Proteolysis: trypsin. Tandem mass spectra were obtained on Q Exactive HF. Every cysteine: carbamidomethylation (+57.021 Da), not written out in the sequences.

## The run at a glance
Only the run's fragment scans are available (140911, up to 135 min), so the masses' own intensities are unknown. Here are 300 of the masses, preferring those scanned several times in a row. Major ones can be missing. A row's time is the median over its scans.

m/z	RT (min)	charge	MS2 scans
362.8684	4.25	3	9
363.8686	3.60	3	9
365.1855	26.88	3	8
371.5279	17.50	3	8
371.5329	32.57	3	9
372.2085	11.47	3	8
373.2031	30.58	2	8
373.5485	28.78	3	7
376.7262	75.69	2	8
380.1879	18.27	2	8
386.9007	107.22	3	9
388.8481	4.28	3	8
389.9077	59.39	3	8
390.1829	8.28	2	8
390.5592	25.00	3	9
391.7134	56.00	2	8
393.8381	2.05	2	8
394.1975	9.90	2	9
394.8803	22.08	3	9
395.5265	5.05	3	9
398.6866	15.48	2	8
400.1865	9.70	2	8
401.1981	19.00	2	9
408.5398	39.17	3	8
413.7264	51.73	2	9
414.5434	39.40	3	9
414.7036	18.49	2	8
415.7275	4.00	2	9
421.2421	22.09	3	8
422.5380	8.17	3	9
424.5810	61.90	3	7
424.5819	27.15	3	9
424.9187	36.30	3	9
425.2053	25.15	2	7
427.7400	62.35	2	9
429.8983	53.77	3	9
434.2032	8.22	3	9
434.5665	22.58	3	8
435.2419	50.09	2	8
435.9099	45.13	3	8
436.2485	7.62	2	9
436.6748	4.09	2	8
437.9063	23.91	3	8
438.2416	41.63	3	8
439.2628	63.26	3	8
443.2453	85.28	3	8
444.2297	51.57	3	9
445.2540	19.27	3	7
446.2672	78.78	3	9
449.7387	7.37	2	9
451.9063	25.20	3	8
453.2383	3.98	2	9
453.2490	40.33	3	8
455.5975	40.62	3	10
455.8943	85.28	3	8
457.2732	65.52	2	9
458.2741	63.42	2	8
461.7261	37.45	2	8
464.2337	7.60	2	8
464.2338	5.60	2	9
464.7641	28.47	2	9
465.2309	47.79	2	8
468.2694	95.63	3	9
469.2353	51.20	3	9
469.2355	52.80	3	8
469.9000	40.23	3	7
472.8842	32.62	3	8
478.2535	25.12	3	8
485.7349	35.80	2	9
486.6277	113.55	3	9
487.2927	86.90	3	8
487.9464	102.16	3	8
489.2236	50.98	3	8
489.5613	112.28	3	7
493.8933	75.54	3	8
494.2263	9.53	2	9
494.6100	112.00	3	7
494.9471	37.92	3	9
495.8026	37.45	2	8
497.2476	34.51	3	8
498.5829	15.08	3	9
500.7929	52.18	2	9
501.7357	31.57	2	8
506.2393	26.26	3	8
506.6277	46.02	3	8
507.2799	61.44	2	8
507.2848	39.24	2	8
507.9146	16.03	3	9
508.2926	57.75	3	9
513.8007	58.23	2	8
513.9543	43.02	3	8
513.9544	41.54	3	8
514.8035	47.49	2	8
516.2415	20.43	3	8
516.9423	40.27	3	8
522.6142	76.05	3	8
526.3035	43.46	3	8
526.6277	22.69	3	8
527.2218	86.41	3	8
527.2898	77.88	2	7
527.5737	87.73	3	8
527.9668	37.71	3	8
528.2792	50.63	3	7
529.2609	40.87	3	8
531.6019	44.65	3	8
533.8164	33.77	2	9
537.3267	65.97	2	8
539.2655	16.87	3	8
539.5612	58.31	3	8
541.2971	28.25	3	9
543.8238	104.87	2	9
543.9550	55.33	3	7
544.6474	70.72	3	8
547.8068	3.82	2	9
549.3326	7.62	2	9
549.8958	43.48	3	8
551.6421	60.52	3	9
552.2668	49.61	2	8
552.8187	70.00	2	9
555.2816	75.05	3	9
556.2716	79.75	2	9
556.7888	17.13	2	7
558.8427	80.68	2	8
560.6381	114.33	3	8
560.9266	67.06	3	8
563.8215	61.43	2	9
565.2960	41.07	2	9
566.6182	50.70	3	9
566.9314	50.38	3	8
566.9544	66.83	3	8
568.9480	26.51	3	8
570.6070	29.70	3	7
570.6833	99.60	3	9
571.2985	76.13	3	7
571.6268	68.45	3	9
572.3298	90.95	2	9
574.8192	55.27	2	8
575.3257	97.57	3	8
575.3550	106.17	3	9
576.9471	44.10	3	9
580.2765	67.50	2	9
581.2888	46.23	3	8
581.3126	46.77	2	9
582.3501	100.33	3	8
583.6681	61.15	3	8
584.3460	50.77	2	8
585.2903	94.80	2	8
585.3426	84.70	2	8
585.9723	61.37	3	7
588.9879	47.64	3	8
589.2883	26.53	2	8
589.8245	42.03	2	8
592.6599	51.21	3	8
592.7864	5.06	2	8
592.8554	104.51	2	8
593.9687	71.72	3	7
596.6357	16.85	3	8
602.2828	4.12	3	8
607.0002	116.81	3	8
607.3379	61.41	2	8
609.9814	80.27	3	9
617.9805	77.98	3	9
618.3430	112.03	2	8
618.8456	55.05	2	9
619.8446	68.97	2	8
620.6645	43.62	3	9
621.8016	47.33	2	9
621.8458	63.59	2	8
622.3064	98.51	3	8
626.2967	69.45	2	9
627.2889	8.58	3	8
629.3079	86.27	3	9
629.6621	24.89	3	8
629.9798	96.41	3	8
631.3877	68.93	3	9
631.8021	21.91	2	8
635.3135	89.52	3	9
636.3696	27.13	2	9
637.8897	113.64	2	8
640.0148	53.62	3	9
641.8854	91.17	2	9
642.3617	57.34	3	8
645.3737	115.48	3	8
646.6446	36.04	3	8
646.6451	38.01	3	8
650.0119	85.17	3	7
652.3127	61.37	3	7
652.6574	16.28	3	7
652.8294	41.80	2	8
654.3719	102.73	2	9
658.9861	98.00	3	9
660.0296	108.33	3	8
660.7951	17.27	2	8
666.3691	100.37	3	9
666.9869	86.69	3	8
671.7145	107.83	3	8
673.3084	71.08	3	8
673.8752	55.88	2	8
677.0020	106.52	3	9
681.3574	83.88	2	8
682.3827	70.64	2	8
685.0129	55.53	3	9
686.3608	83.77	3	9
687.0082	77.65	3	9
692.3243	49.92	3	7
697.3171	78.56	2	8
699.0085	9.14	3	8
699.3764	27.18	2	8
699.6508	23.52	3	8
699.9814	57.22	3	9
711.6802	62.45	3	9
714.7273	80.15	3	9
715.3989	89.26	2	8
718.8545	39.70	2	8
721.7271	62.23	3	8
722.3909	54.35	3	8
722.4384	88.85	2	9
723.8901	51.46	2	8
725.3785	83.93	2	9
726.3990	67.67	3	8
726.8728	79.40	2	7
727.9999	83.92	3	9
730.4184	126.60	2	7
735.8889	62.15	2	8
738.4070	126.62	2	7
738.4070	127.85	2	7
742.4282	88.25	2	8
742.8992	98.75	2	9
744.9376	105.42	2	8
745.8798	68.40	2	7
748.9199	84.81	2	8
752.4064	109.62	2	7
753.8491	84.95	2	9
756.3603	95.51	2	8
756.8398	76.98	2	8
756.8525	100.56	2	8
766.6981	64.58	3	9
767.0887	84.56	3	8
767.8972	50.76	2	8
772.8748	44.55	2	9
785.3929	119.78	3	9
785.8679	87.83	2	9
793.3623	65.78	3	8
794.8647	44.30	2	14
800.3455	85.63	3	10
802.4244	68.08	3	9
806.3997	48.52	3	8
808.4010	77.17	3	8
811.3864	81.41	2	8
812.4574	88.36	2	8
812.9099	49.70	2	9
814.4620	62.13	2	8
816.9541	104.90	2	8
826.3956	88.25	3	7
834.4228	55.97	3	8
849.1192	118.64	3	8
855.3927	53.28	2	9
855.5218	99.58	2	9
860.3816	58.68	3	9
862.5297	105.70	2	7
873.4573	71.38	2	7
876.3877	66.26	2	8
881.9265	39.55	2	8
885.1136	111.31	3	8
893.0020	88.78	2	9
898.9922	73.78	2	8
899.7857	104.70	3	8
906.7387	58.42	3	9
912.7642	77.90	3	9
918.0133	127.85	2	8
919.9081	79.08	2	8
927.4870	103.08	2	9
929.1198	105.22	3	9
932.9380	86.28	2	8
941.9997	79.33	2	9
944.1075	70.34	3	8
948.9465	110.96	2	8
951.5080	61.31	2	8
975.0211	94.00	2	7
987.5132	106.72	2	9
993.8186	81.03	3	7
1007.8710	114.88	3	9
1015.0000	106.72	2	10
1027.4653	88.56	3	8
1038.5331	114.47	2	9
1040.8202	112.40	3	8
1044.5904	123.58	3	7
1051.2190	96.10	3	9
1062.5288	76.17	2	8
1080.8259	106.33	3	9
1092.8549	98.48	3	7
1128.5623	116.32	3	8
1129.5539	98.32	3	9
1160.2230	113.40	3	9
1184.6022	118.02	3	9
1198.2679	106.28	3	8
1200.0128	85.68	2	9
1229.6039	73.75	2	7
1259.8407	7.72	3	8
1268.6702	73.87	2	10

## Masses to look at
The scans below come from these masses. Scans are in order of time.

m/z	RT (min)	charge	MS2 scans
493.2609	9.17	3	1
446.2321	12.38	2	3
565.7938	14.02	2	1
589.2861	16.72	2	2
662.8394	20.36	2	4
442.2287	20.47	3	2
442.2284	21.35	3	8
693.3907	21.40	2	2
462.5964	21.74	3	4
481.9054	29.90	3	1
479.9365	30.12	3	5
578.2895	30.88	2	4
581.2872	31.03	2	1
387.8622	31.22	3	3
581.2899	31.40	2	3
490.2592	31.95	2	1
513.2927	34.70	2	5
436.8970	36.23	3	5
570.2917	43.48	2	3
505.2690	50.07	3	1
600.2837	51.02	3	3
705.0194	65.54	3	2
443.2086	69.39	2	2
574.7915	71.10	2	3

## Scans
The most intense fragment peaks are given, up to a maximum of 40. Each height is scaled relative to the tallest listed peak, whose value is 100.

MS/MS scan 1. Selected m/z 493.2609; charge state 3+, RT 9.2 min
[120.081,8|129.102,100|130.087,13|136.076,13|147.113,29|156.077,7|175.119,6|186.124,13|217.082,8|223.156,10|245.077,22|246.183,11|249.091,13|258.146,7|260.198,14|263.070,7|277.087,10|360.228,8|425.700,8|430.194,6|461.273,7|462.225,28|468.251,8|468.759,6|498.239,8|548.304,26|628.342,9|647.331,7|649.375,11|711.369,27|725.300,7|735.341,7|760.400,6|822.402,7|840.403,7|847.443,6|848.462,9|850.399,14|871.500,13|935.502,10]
Potential peptides:
1. GKDEISAQNLM(+15.99)KK	99%
Peak assignments:
mz,ion
129.102,y1-H2O
130.087,y1-NH3
147.113,y1
186.124,b2
430.194,b4
468.251,y8++
649.375,y5
760.400,y6-NH3
848.462,y7
871.500,y8-CH4SO
935.502,y8

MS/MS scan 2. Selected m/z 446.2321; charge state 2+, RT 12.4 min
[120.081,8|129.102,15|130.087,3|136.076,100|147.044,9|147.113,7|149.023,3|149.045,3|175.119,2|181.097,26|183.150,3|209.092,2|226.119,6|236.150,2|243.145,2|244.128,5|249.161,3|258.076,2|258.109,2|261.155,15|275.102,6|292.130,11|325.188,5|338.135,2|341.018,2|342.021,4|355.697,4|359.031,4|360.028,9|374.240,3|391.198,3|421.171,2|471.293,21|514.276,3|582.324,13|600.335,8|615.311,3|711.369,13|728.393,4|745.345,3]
Potential peptides:
1. YQEPLNK	99%
Peak assignments:
mz,ion
129.102,y1-H2O
130.087,y1-NH3
136.076,imm(Y)
147.113,y1
236.150,y4++
243.145,y2-H2O
244.128,y2-NH3
258.109,int(QE)
261.155,y2
275.102,b2-NH3
292.130,b2
325.188,int(PLN)
355.697,y6-H2O++
374.240,y3
421.171,b3
471.293,y4
582.324,y5-H2O
600.335,y5
711.369,y6-NH3
728.393,y6
745.345,b6

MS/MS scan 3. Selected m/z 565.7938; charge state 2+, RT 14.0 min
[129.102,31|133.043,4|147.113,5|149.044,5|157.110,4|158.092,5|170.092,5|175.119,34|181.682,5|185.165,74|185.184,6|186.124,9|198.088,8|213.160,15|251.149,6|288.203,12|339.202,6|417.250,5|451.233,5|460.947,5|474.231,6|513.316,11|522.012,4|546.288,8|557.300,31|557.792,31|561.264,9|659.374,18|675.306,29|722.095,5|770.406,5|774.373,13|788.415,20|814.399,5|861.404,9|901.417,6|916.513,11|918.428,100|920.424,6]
Potential peptides:
1. VIGSVNSSPDR	99%
Peak assignments:
mz,ion
158.092,y1-NH3
175.119,y1
185.165,a2
213.160,b2
339.202,b4-H2O
474.231,y4
561.264,y5
675.306,y6
774.373,y7
861.404,y8
918.428,y9

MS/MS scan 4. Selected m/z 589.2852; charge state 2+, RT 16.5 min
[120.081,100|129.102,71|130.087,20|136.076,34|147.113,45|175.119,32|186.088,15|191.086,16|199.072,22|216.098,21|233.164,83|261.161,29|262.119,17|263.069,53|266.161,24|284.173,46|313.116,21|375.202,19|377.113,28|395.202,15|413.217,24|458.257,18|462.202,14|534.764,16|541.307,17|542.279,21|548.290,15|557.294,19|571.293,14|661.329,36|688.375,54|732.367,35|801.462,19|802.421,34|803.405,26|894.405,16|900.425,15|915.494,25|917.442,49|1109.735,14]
Potential peptides:
1. M(+15.99)DNIFKEHK	99%
Peak assignments:
mz,ion
120.081,imm(F)
129.102,y1-H2O
130.087,y1-NH3
147.113,y1
199.072,b2-CH4SO
233.164,int(IF-CO)
261.161,int(IF)
263.069,b2
266.161,y2-H2O
284.173,y2
313.116,b3-CH4SO
375.202,int(NIF)
377.113,b3
395.202,y3-H2O
413.217,y3
458.257,y7++
541.307,y4
688.375,y5
801.462,y6
894.405,b7
915.494,y7

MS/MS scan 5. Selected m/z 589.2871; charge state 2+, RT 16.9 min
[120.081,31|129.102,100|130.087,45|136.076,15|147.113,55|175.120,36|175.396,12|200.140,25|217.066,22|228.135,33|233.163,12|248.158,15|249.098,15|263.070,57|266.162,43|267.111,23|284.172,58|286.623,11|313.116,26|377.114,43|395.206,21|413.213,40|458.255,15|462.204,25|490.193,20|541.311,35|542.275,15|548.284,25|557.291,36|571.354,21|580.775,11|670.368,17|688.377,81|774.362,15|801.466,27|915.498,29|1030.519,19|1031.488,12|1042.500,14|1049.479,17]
The same precursor as scan 4 and at about the same time. The peaks in common include that scan's y1, y2, y3, y4, y5, y6, y7 and y7++.
Potential peptides:
1. M(+15.99)DNIFKEHK	99%
Peak assignments:
mz,ion
120.081,imm(F)
129.102,y1-H2O
130.087,y1-NH3
147.113,y1
200.140,int(NI-CO)
228.135,int(NI)
249.098,int(EH-H2O)
263.070,b2
266.162,y2-H2O
267.111,int(EH)
284.172,y2
313.116,b3-CH4SO
377.114,b3
395.206,y3-H2O
413.213,y3
458.255,y7++
462.204,a4
490.193,b4
541.311,y4
542.275,int(FKEH)
557.291,parent-CH4SO++
580.775,parent-NH3++
670.368,y5-H2O
688.377,y5
801.466,y6
915.498,y7
1030.519,y8

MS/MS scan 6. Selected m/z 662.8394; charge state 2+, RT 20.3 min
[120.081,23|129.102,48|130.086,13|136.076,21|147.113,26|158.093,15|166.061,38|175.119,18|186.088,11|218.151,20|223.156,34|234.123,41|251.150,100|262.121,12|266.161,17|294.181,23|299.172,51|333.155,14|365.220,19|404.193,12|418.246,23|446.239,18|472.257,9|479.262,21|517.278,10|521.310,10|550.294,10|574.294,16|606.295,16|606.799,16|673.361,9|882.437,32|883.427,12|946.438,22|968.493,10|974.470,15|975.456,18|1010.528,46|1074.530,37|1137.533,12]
Potential peptides:
1. LHKYM(+15.99)DNIFK	99%
Peak assignments:
mz,ion
120.081,imm(F)
129.102,y1-H2O
130.086,y1-NH3
136.076,imm(Y)
147.113,y1
223.156,a2
251.150,b2
294.181,y2
521.310,y4
606.295,y9++
606.799,y9++ M+1
882.437,y7-CH4SO
946.438,y7
1010.528,y8-CH4SO
1074.530,y8

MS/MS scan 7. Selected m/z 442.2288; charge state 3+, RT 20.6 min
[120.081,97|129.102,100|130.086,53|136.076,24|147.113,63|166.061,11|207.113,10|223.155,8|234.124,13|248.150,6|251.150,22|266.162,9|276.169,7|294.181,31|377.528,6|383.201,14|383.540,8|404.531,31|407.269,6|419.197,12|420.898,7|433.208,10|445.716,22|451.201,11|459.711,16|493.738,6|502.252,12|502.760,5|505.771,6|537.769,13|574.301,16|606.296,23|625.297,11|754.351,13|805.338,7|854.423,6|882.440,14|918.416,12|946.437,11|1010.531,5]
The same neutral mass as scan 6, at another charge and at about the same time. Shared peaks include that scan's b2, y1, y2, y7 and y9++.
Potential peptides:
1. LHKYM(+15.99)DNIFK	99%
Peak assignments:
mz,ion
120.081,imm(F)
129.102,y1-H2O
130.086,y1-NH3
136.076,imm(Y)
147.113,y1
223.155,a2
251.150,b2
266.162,int(HK)
276.169,y2-H2O
294.181,y2
404.531,y9+++
407.269,y3
420.898,parent-CH4SO+++
451.201,b7-NH3++
459.711,b7++
505.771,y8-CH4SO++
537.769,y8++
574.301,y9-CH4SO++
606.296,y9++
854.423,b7-CH4SO
882.440,y7-CH4SO
918.416,b7
946.437,y7
1010.531,y8-CH4SO

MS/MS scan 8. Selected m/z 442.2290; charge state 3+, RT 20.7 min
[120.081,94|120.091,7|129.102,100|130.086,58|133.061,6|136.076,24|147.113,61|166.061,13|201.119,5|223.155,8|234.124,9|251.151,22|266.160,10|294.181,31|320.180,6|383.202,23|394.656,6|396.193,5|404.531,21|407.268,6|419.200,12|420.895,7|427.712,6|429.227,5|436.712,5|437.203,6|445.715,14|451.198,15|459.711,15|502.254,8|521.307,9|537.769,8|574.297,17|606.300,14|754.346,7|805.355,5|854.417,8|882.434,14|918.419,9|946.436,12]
Same precursor as scan 7 and at about the same time. Recurring here: that scan's b7, b7++, y1, y2, y3, y7, y8++ and y9++.
Potential peptides:
1. LHKYM(+15.99)DNIFK	99%
Peak assignments:
mz,ion
120.081,imm(F)
129.102,y1-H2O
130.086,y1-NH3
136.076,imm(Y)
147.113,y1
223.155,a2
251.151,b2
266.160,int(HK)
294.181,y2
407.268,y3
420.895,parent-CH4SO+++
429.227,int(HKY)
451.198,b7-NH3++
459.711,b7++
521.307,y4
537.769,y8++
574.297,y9-CH4SO++
606.300,y9++
854.417,b7-CH4SO
882.434,y7-CH4SO
918.419,b7
946.436,y7

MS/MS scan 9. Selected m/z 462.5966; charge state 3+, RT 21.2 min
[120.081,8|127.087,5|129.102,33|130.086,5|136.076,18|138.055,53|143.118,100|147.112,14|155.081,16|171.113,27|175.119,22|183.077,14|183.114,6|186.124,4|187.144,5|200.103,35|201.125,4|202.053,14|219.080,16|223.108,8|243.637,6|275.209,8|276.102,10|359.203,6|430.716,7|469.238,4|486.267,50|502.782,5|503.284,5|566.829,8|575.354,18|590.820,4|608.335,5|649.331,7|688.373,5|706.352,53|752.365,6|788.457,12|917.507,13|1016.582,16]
Potential peptides:
1. GIAQVENVSNVKK	99%
Peak assignments:
mz,ion
129.102,y1-H2O
130.086,y1-NH3
143.118,a2
147.112,y1
171.113,b2
275.209,y2
575.354,y5
608.335,y11++
788.457,y7
917.507,y8
1016.582,y9

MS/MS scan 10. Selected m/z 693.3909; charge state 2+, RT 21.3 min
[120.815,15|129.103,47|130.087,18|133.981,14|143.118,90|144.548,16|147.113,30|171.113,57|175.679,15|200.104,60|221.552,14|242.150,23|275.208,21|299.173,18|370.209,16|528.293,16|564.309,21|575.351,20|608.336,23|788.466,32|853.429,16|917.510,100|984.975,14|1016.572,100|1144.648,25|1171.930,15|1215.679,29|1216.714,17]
The same neutral mass as scan 9, at another charge and at about the same time. Recurring here: scan 9's b2, y1, y2, y5, y7, y8, y9 and y11++.
Potential peptides:
1. GIAQVENVSNVKK	99%
Peak assignments:
mz,ion
129.103,y1-H2O
130.087,y1-NH3
143.118,a2
147.113,y1
171.113,b2
200.104,int(AQ)
242.150,b3
275.208,y2
299.173,int(AQV)
370.209,b4
564.309,y10-NH3++
575.351,y5
608.336,y11++
788.466,y7
917.510,y8
1016.572,y9
1144.648,y10
1215.679,y11

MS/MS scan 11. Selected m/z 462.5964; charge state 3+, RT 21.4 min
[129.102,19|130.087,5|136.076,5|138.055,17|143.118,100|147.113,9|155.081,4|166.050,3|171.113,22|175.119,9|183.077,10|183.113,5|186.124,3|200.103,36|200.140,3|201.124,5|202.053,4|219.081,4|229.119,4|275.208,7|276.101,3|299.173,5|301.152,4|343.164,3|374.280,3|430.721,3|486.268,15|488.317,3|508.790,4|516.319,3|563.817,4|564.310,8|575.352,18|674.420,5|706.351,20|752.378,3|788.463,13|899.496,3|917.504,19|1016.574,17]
The same neutral mass as scan 10, at another charge and at about the same time. The peaks in common include scan 10's b2, y1, y2, y5, y7, y8 and y9.
Potential peptides:
1. GIAQVENVSNVKK	99%
Peak assignments:
mz,ion
129.102,y1-H2O
130.087,y1-NH3
143.118,a2
147.113,y1
171.113,b2
200.103,int(AQ)
201.124,int(VE-CO)
229.119,int(VE)
275.208,y2
299.173,int(AQV)
301.152,int(NVS)
343.164,int(VEN)
374.280,y3
488.317,y4
508.790,y9++
563.817,y10-H2O++
564.310,y10-NH3++
575.352,y5
674.420,y6
788.463,y7
899.496,y8-H2O
917.504,y8
1016.574,y9

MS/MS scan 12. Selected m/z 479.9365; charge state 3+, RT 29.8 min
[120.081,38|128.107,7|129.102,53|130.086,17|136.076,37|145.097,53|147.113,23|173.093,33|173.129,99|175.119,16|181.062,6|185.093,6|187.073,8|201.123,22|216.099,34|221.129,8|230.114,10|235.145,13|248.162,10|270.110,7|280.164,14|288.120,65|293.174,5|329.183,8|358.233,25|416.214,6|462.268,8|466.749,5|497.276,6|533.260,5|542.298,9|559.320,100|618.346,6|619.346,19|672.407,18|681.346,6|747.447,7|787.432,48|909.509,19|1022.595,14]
Potential peptides:
1. TVSQLYKEQLTK	99%
Peak assignments:
mz,ion
129.102,y1-H2O
130.086,y1-NH3
136.076,imm(Y)
147.113,y1
173.129,a2
201.123,b2
248.162,y2
329.183,int(SQL)
416.214,b4
466.749,b8-NH3++
618.346,y5
619.346,y10++
909.509,y7
1022.595,y8

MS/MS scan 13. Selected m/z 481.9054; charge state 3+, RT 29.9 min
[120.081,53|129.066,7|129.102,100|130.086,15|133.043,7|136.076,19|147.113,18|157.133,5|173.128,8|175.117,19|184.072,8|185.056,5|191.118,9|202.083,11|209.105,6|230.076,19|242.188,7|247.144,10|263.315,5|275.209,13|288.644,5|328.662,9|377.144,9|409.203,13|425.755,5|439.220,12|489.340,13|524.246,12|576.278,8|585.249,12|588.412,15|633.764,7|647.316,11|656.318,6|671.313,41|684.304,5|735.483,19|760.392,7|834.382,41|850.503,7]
Potential peptides:
1. AFHNDVLAHYEK	99%
Peak assignments:
mz,ion
120.081,imm(F)
129.102,y1-H2O
130.086,y1-NH3
136.076,imm(Y)
147.113,y1
191.118,a2
288.644,y4++
409.203,y10+++
439.220,y3
576.278,y4
585.249,b5
647.316,y5
656.318,a6
684.304,b6
760.392,y6

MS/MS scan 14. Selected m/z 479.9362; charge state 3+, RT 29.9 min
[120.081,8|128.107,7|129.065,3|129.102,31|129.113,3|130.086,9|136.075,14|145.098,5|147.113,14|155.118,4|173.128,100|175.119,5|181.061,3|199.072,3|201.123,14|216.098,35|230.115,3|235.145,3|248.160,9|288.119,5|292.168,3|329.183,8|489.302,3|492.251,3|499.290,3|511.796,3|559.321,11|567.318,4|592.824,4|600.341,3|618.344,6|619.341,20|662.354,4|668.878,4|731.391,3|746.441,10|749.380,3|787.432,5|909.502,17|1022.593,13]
The same precursor as scan 12 and at about the same time. The peaks in common include scan 12's b2, y1, y2, y5, y7, y8 and y10++.
Potential peptides:
1. TVSQLYKEQLTK	99%
Peak assignments:
mz,ion
129.102,y1-H2O
130.086,y1-NH3
136.075,imm(Y)
147.113,y1
173.128,a2
201.123,b2
216.098,int(SQ)
248.160,y2
329.183,int(SQL)
489.302,y4
499.290,int(KEQL)
511.796,y8++
567.318,y9-NH3++
600.341,y5-H2O
618.344,y5
619.341,y10++
668.878,y11++
746.441,y6
909.502,y7
1022.593,y8

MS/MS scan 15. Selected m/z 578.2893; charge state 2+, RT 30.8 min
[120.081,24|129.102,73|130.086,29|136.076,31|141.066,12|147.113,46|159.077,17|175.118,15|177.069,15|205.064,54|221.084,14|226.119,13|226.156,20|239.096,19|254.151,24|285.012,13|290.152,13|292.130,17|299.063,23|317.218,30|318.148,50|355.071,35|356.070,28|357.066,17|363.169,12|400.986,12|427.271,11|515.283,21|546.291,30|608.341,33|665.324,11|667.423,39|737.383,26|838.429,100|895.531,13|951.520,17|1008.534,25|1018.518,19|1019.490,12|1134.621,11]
Potential peptides:
1. M(+15.99)GLTEYQAVK	99%
Peak assignments:
mz,ion
129.102,y1-H2O
130.086,y1-NH3
136.076,imm(Y)
141.066,b2-CH4SO
147.113,y1
177.069,a2
205.064,b2
254.151,b3-CH4SO
290.152,a3
292.130,int(YQ)
317.218,y3
318.148,b3
363.169,int(YQA)
546.291,parent-CH4SO++
608.341,y5
737.383,y6
838.429,y7
951.520,y8
1008.534,y9

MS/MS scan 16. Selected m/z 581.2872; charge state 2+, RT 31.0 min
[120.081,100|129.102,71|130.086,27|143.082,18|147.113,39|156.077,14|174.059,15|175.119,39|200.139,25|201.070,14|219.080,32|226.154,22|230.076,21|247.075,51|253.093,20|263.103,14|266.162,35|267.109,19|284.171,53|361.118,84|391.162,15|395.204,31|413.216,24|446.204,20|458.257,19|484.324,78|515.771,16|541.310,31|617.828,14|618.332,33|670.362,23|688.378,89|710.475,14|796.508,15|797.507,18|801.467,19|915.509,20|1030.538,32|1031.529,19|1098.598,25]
Compared with scan 4, the neutral mass is about 16.00 Da lighter. Recurring here: that scan's y1, y2, y3, y4, y5, y6, y7 and y7++. Moved by the same mass: scan 4's b2 to 247.075, b3 to 361.118.
Potential peptides:
1. MDNIFKEHK	99%
Peak assignments:
mz,ion
120.081,imm(F)
129.102,y1-H2O
130.086,y1-NH3
147.113,y1
219.080,a2
230.076,int(DN)
247.075,b2
266.162,y2-H2O
267.109,int(EH)
284.171,y2
361.118,b3
395.204,y3-H2O
413.216,y3
458.257,y7++
515.771,y8++
541.310,y4
670.362,y5-H2O
688.378,y5
801.467,y6
915.509,y7
1030.538,y8

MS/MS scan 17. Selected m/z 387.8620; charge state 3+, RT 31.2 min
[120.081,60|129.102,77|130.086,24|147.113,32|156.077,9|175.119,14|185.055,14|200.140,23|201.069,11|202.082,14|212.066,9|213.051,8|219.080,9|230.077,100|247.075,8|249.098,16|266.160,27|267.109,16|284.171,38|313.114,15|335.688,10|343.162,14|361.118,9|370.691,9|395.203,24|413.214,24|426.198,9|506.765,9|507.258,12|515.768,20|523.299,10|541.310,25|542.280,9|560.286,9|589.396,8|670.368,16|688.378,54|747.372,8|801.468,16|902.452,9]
The same neutral mass as scan 16, at another charge and at about the same time. The peaks in common include that scan's b3, y1, y2, y3, y4, y5, y6 and y8++.
Potential peptides:
1. MDNIFKEHK	99%
Peak assignments:
mz,ion
120.081,imm(F)
129.102,y1-H2O
130.086,y1-NH3
147.113,y1
202.082,int(DN-CO)
219.080,a2
230.077,int(DN)
247.075,b2
249.098,int(EH-H2O)
266.160,y2-H2O
267.109,int(EH)
284.171,y2
335.688,y5-H2O++
343.162,int(DNI)
361.118,b3
395.203,y3-H2O
413.214,y3
506.765,y8-H2O++
507.258,y8-NH3++
515.768,y8++
523.299,y4-H2O
541.310,y4
670.368,y5-H2O
688.378,y5
801.468,y6

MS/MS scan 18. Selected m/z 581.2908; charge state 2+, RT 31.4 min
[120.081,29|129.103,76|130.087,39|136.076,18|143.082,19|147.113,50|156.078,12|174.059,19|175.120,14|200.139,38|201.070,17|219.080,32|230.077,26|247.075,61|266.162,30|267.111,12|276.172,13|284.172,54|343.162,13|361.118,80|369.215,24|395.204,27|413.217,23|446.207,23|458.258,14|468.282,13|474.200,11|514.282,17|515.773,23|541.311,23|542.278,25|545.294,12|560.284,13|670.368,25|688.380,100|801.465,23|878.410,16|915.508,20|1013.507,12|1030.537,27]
The same neutral mass as scan 17, in a different charge state and at about the same time. Shared peaks include that scan's b3, y1, y2, y3, y4, y5, y6 and y8++.
Potential peptides:
1. MDNIFKEHK	99%
Peak assignments:
mz,ion
120.081,imm(F)
129.103,y1-H2O
130.087,y1-NH3
147.113,y1
219.080,a2
230.077,int(DN)
247.075,b2
266.162,y2-H2O
267.111,int(EH)
276.172,int(FK)
284.172,y2
343.162,int(DNI)
361.118,b3
395.204,y3-H2O
413.217,y3
446.207,a4
458.258,y7++
474.200,b4
515.773,y8++
541.311,y4
542.278,int(FKEH)
670.368,y5-H2O
688.380,y5
801.465,y6
878.410,b7
915.508,y7
1013.507,y8-NH3
1030.537,y8

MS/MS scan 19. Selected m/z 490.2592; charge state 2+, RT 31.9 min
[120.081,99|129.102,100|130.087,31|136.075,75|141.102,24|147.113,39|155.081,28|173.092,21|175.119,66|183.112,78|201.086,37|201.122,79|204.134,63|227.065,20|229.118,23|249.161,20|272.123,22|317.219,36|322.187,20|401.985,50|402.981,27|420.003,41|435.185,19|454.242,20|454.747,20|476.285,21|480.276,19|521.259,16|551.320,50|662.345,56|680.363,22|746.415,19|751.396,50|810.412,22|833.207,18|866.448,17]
Potential peptides:
1. EVAEAYLGK	99%
Peak assignments:
mz,ion
129.102,y1-H2O
130.087,y1-NH3
136.075,imm(Y)
147.113,y1
201.122,a2
204.134,y2
229.118,b2
272.123,int(AEA)
317.219,y3
435.185,int(AEAY)
480.276,y4
551.320,y5
662.345,y6-H2O
680.363,y6
751.396,y7

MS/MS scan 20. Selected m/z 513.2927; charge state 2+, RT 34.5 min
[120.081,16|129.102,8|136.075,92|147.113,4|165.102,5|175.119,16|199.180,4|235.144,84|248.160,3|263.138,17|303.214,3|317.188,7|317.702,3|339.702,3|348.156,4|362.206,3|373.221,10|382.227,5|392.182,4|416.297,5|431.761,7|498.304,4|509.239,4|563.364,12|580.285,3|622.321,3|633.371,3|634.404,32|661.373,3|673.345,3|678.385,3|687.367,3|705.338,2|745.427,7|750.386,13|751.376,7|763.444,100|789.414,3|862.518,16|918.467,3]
Potential peptides:
1. YVEAFLKR	99%
Peak assignments:
mz,ion
120.081,imm(F)
136.075,imm(Y)
175.119,y1
235.144,a2
263.138,b2
303.214,y2
317.702,y5++
348.156,int(EAF)
373.221,y6-H2O++
382.227,y6++
392.182,b3
416.297,y3
431.761,y7++
563.364,y4
634.404,y5
745.427,y6-H2O
763.444,y6
862.518,y7

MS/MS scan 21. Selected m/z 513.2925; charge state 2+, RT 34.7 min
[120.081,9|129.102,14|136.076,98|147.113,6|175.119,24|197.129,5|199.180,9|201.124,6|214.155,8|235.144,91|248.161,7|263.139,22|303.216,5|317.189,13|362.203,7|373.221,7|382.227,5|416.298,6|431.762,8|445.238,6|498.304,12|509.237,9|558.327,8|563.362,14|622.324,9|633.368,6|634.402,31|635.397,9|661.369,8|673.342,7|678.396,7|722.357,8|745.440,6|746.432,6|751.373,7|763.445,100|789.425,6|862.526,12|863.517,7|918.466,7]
Same precursor as scan 20 and at about the same time. Shared peaks include that scan's y2, y3, y4, y5, y6, y6++, y7 and y7++.
Potential peptides:
1. YVEAFLKR	99%
Peak assignments:
mz,ion
120.081,imm(F)
136.076,imm(Y)
175.119,y1
235.144,a2
263.139,b2
303.216,y2
373.221,y6-H2O++
382.227,y6++
416.298,y3
431.762,y7++
563.362,y4
634.402,y5
745.440,y6-H2O
746.432,y6-NH3
763.445,y6
862.526,y7

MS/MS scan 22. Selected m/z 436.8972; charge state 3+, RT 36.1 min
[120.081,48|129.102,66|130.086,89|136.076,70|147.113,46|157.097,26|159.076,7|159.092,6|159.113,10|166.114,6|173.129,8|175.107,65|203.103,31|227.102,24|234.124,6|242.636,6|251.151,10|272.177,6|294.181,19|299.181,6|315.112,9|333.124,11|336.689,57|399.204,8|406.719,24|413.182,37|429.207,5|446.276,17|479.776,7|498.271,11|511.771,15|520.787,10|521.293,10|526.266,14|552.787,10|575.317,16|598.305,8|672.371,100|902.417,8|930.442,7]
Against scan 6, the neutral mass is about 15.99 Da lighter. Recurring here: scan 6's b2, y1 and y2. Shifted by that mass, divided by the ion's charge: scan 6's y7 to 930.442, y9++ to 598.305.
Potential peptides:
1. LHKYMDNIFK	99%
Peak assignments:
mz,ion
120.081,imm(F)
129.102,y1-H2O
130.086,y1-NH3
136.076,imm(Y)
147.113,y1
251.151,b2
294.181,y2
399.204,y9+++
598.305,y9++
902.417,b7
930.442,y7

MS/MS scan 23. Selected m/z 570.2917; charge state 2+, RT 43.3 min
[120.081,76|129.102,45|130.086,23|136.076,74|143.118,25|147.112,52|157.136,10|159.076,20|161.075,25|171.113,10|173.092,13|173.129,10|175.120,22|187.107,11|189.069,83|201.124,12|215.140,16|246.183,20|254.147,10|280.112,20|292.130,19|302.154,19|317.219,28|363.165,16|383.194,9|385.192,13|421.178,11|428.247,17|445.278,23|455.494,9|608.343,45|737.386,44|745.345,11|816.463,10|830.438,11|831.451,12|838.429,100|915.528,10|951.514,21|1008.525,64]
Against scan 15, the neutral mass is about 16.00 Da lighter. The peaks in common include scan 15's y1, y3, y5, y6, y7, y8 and y9. Moved by the same mass: scan 15's b2 to 189.069, b3 to 302.154.
Potential peptides:
1. MGLTEYQAVK	99%
Peak assignments:
mz,ion
129.102,y1-H2O
130.086,y1-NH3
136.076,imm(Y)
143.118,int(GL-CO)
147.112,y1
161.075,a2
171.113,int(GL)
189.069,b2
215.140,int(LT)
246.183,y2
292.130,int(YQ)
302.154,b3
317.219,y3
363.165,int(YQA)
385.192,b4-H2O
428.247,y4-NH3
445.278,y4
608.343,y5
737.386,y6
838.429,y7
951.514,y8
1008.525,y9

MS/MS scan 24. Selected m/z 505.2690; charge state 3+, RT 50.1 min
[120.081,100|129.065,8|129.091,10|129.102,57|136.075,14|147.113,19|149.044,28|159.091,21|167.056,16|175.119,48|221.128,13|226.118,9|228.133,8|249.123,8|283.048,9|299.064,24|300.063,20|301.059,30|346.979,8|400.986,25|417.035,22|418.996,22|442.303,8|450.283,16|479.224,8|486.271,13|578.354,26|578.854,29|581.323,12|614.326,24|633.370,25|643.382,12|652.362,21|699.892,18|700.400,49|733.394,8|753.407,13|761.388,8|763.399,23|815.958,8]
Potential peptides:
1. RISEQFTAMFKR	95%
Peak assignments:
mz,ion
120.081,imm(F)
175.119,y1
450.283,y3
486.271,b4
581.323,y4
614.326,b5
652.362,y5
753.407,y6
761.388,b6

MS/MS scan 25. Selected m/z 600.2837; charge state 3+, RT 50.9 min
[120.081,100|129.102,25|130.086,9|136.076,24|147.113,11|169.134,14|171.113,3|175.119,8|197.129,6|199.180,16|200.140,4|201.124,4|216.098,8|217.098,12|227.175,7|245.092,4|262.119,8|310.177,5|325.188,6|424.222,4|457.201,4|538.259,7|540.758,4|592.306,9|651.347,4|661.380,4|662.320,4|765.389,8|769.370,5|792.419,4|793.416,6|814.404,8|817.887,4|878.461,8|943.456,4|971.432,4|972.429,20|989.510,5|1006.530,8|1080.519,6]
Potential peptides:
1. FNTNLEHEYINNYK	99%
Peak assignments:
mz,ion
120.081,imm(F)
129.102,y1-H2O
130.086,y1-NH3
136.076,imm(Y)
147.113,y1
216.098,int(NT)
245.092,b2-NH3
262.119,b2
310.177,y2
424.222,y3
538.259,y4
540.758,y8++
651.347,y5
769.370,y12++
814.404,y6
817.887,y13-NH3++
943.456,y7
1080.519,y8

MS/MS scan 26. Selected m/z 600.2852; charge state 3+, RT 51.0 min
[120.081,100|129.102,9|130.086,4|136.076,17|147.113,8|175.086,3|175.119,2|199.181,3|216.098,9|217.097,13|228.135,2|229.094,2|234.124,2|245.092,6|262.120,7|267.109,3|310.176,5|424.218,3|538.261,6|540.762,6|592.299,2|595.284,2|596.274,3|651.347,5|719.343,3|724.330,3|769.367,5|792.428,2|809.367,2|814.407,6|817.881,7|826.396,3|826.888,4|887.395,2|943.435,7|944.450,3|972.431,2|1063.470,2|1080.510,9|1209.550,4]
Same precursor as scan 25 and at about the same time. Recurring here: scan 25's y2, y3, y4, y5, y6, y8, y8++ and y12++.
Potential peptides:
1. FNTNLEHEYINNYK	99%
Peak assignments:
mz,ion
120.081,imm(F)
129.102,y1-H2O
130.086,y1-NH3
136.076,imm(Y)
147.113,y1
216.098,int(NT)
228.135,int(NL)
229.094,int(NN)
234.124,a2
245.092,b2-NH3
262.120,b2
267.109,int(EH)
310.176,y2
424.218,y3
538.261,y4
540.762,y8++
596.274,y9-H2O++
651.347,y5
719.343,b6
769.367,y12++
814.407,y6
826.396,y13++
1063.470,y8-NH3
1080.510,y8
1209.550,y9

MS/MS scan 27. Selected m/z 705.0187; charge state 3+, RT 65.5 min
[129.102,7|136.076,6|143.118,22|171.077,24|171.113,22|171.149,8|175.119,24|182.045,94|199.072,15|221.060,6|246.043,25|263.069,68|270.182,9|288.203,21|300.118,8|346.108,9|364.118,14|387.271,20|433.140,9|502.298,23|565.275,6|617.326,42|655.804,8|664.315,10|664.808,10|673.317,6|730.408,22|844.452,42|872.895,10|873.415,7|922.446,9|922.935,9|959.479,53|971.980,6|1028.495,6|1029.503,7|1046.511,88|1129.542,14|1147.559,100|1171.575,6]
Potential peptides:
1. AVVVDDSQKSYQEAFDIAK	90%
Peak assignments:
mz,ion
129.102,y1-H2O
136.076,imm(Y)
143.118,a2
171.113,b2
270.182,b3
872.895,y15++
922.446,y16++
971.980,y17++
1029.503,b10
1171.575,y10

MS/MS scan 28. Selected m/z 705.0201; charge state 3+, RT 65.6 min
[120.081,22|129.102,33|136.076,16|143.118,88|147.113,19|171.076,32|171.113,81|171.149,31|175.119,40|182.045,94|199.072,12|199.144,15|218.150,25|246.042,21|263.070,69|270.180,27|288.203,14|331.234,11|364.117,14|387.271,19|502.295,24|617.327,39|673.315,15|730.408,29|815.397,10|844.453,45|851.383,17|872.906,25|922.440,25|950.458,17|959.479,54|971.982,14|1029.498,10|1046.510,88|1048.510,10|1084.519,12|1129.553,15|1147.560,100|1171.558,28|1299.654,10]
Same precursor as scan 27 and at about the same time. Shared peaks include scan 27's b2, b3, y10, y15++, y16++ and y17++.
Potential peptides:
1. AVVVDDSQKSYQEAFDIAK	99%
Peak assignments:
mz,ion
120.081,imm(F)
129.102,y1-H2O
136.076,imm(Y)
143.118,a2
147.113,y1
171.113,b2
218.150,y2
270.180,b3
331.234,y3
815.397,y14++
872.906,y15++
922.440,y16++
971.982,y17++
1084.519,y9
1171.558,y10
1299.654,y11

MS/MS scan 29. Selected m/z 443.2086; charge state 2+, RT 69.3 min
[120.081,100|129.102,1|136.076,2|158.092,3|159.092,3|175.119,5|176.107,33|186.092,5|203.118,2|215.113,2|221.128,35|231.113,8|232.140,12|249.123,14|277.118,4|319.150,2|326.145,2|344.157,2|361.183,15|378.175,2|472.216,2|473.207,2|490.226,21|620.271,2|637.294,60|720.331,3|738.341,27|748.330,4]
Potential peptides:
1. FTFEEGR	99%
Peak assignments:
mz,ion
120.081,imm(F)
158.092,y1-NH3
175.119,y1
215.113,y2-NH3
221.128,a2
231.113,b2-H2O
232.140,y2
249.123,b2
277.118,int(FE)
319.150,y5++
344.157,y3-NH3
361.183,y3
472.216,y4-H2O
490.226,y4
620.271,y5-NH3
637.294,y5
720.331,y6-H2O
738.341,y6

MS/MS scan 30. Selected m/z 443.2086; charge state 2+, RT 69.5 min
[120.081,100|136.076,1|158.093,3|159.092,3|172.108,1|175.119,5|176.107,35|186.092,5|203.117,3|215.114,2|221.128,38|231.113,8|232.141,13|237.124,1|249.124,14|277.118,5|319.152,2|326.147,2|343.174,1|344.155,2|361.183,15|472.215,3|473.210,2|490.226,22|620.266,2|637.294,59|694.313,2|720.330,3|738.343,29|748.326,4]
Same precursor as scan 29 and at about the same time. Shared peaks include that scan's b2, y1, y2, y3, y4, y5, y5++ and y6.
Potential peptides:
1. FTFEEGR	99%
Peak assignments:
mz,ion
120.081,imm(F)
158.093,y1-NH3
175.119,y1
215.114,y2-NH3
221.128,a2
231.113,b2-H2O
232.141,y2
249.124,b2
277.118,int(FE)
319.152,y5++
343.174,y3-H2O
344.155,y3-NH3
361.183,y3
472.215,y4-H2O
490.226,y4
620.266,y5-NH3
637.294,y5
720.330,y6-H2O
738.343,y6

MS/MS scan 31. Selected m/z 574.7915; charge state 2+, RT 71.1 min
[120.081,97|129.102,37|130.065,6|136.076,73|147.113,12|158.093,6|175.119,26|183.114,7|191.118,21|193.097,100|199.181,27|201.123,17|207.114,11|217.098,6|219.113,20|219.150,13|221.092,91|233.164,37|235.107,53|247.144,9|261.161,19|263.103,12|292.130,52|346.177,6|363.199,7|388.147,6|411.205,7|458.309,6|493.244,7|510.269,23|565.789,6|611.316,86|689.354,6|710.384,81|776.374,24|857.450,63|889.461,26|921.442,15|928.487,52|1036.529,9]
Potential peptides:
1. GYAFVTFTSR	99%
Peak assignments:
mz,ion
120.081,imm(F)
136.076,imm(Y)
158.093,y1-NH3
175.119,y1
183.114,int(VT-H2O)
191.118,int(AF-CO)
193.097,a2
201.123,int(VT)
207.114,int(YA-CO)
219.113,int(AF)
219.150,int(FV-CO)
221.092,b2
235.107,int(YA)
247.144,int(FV)
292.130,b3
346.177,y3-NH3
363.199,y3
493.244,y4-NH3
510.269,y4
565.789,parent-H2O++
611.316,y5
710.384,y6
857.450,y7
928.487,y8

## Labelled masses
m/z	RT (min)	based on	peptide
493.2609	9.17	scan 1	GKDEISAQNLM(+15.99)KK
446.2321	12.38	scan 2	YQEPLNK
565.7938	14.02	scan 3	VIGSVNSSPDR
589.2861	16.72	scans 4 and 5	M(+15.99)DNIFKEHK
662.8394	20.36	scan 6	LHKYM(+15.99)DNIFK
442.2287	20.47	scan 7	LHKYM(+15.99)DNIFK
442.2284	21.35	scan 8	LHKYM(+15.99)DNIFK
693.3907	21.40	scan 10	GIAQVENVSNVKK
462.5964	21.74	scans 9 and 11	GIAQVENVSNVKK
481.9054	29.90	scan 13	AFHNDVLAHYEK
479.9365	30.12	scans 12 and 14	TVSQLYKEQLTK
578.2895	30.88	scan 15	M(+15.99)GLTEYQAVK
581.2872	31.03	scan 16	MDNIFKEHK
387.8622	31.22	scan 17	MDNIFKEHK
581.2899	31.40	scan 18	MDNIFKEHK
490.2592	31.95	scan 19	EVAEAYLGK
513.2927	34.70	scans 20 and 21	YVEAFLKR
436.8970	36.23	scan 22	LHKYMDNIFK
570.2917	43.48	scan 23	MGLTEYQAVK
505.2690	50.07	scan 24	RISEQFTAMFKR
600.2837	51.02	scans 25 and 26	FNTNLEHEYINNYK
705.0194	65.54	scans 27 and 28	AVVVDDSQKSYQEAFDIAK
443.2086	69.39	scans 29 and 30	FTFEEGR
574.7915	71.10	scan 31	GYAFVTFTSR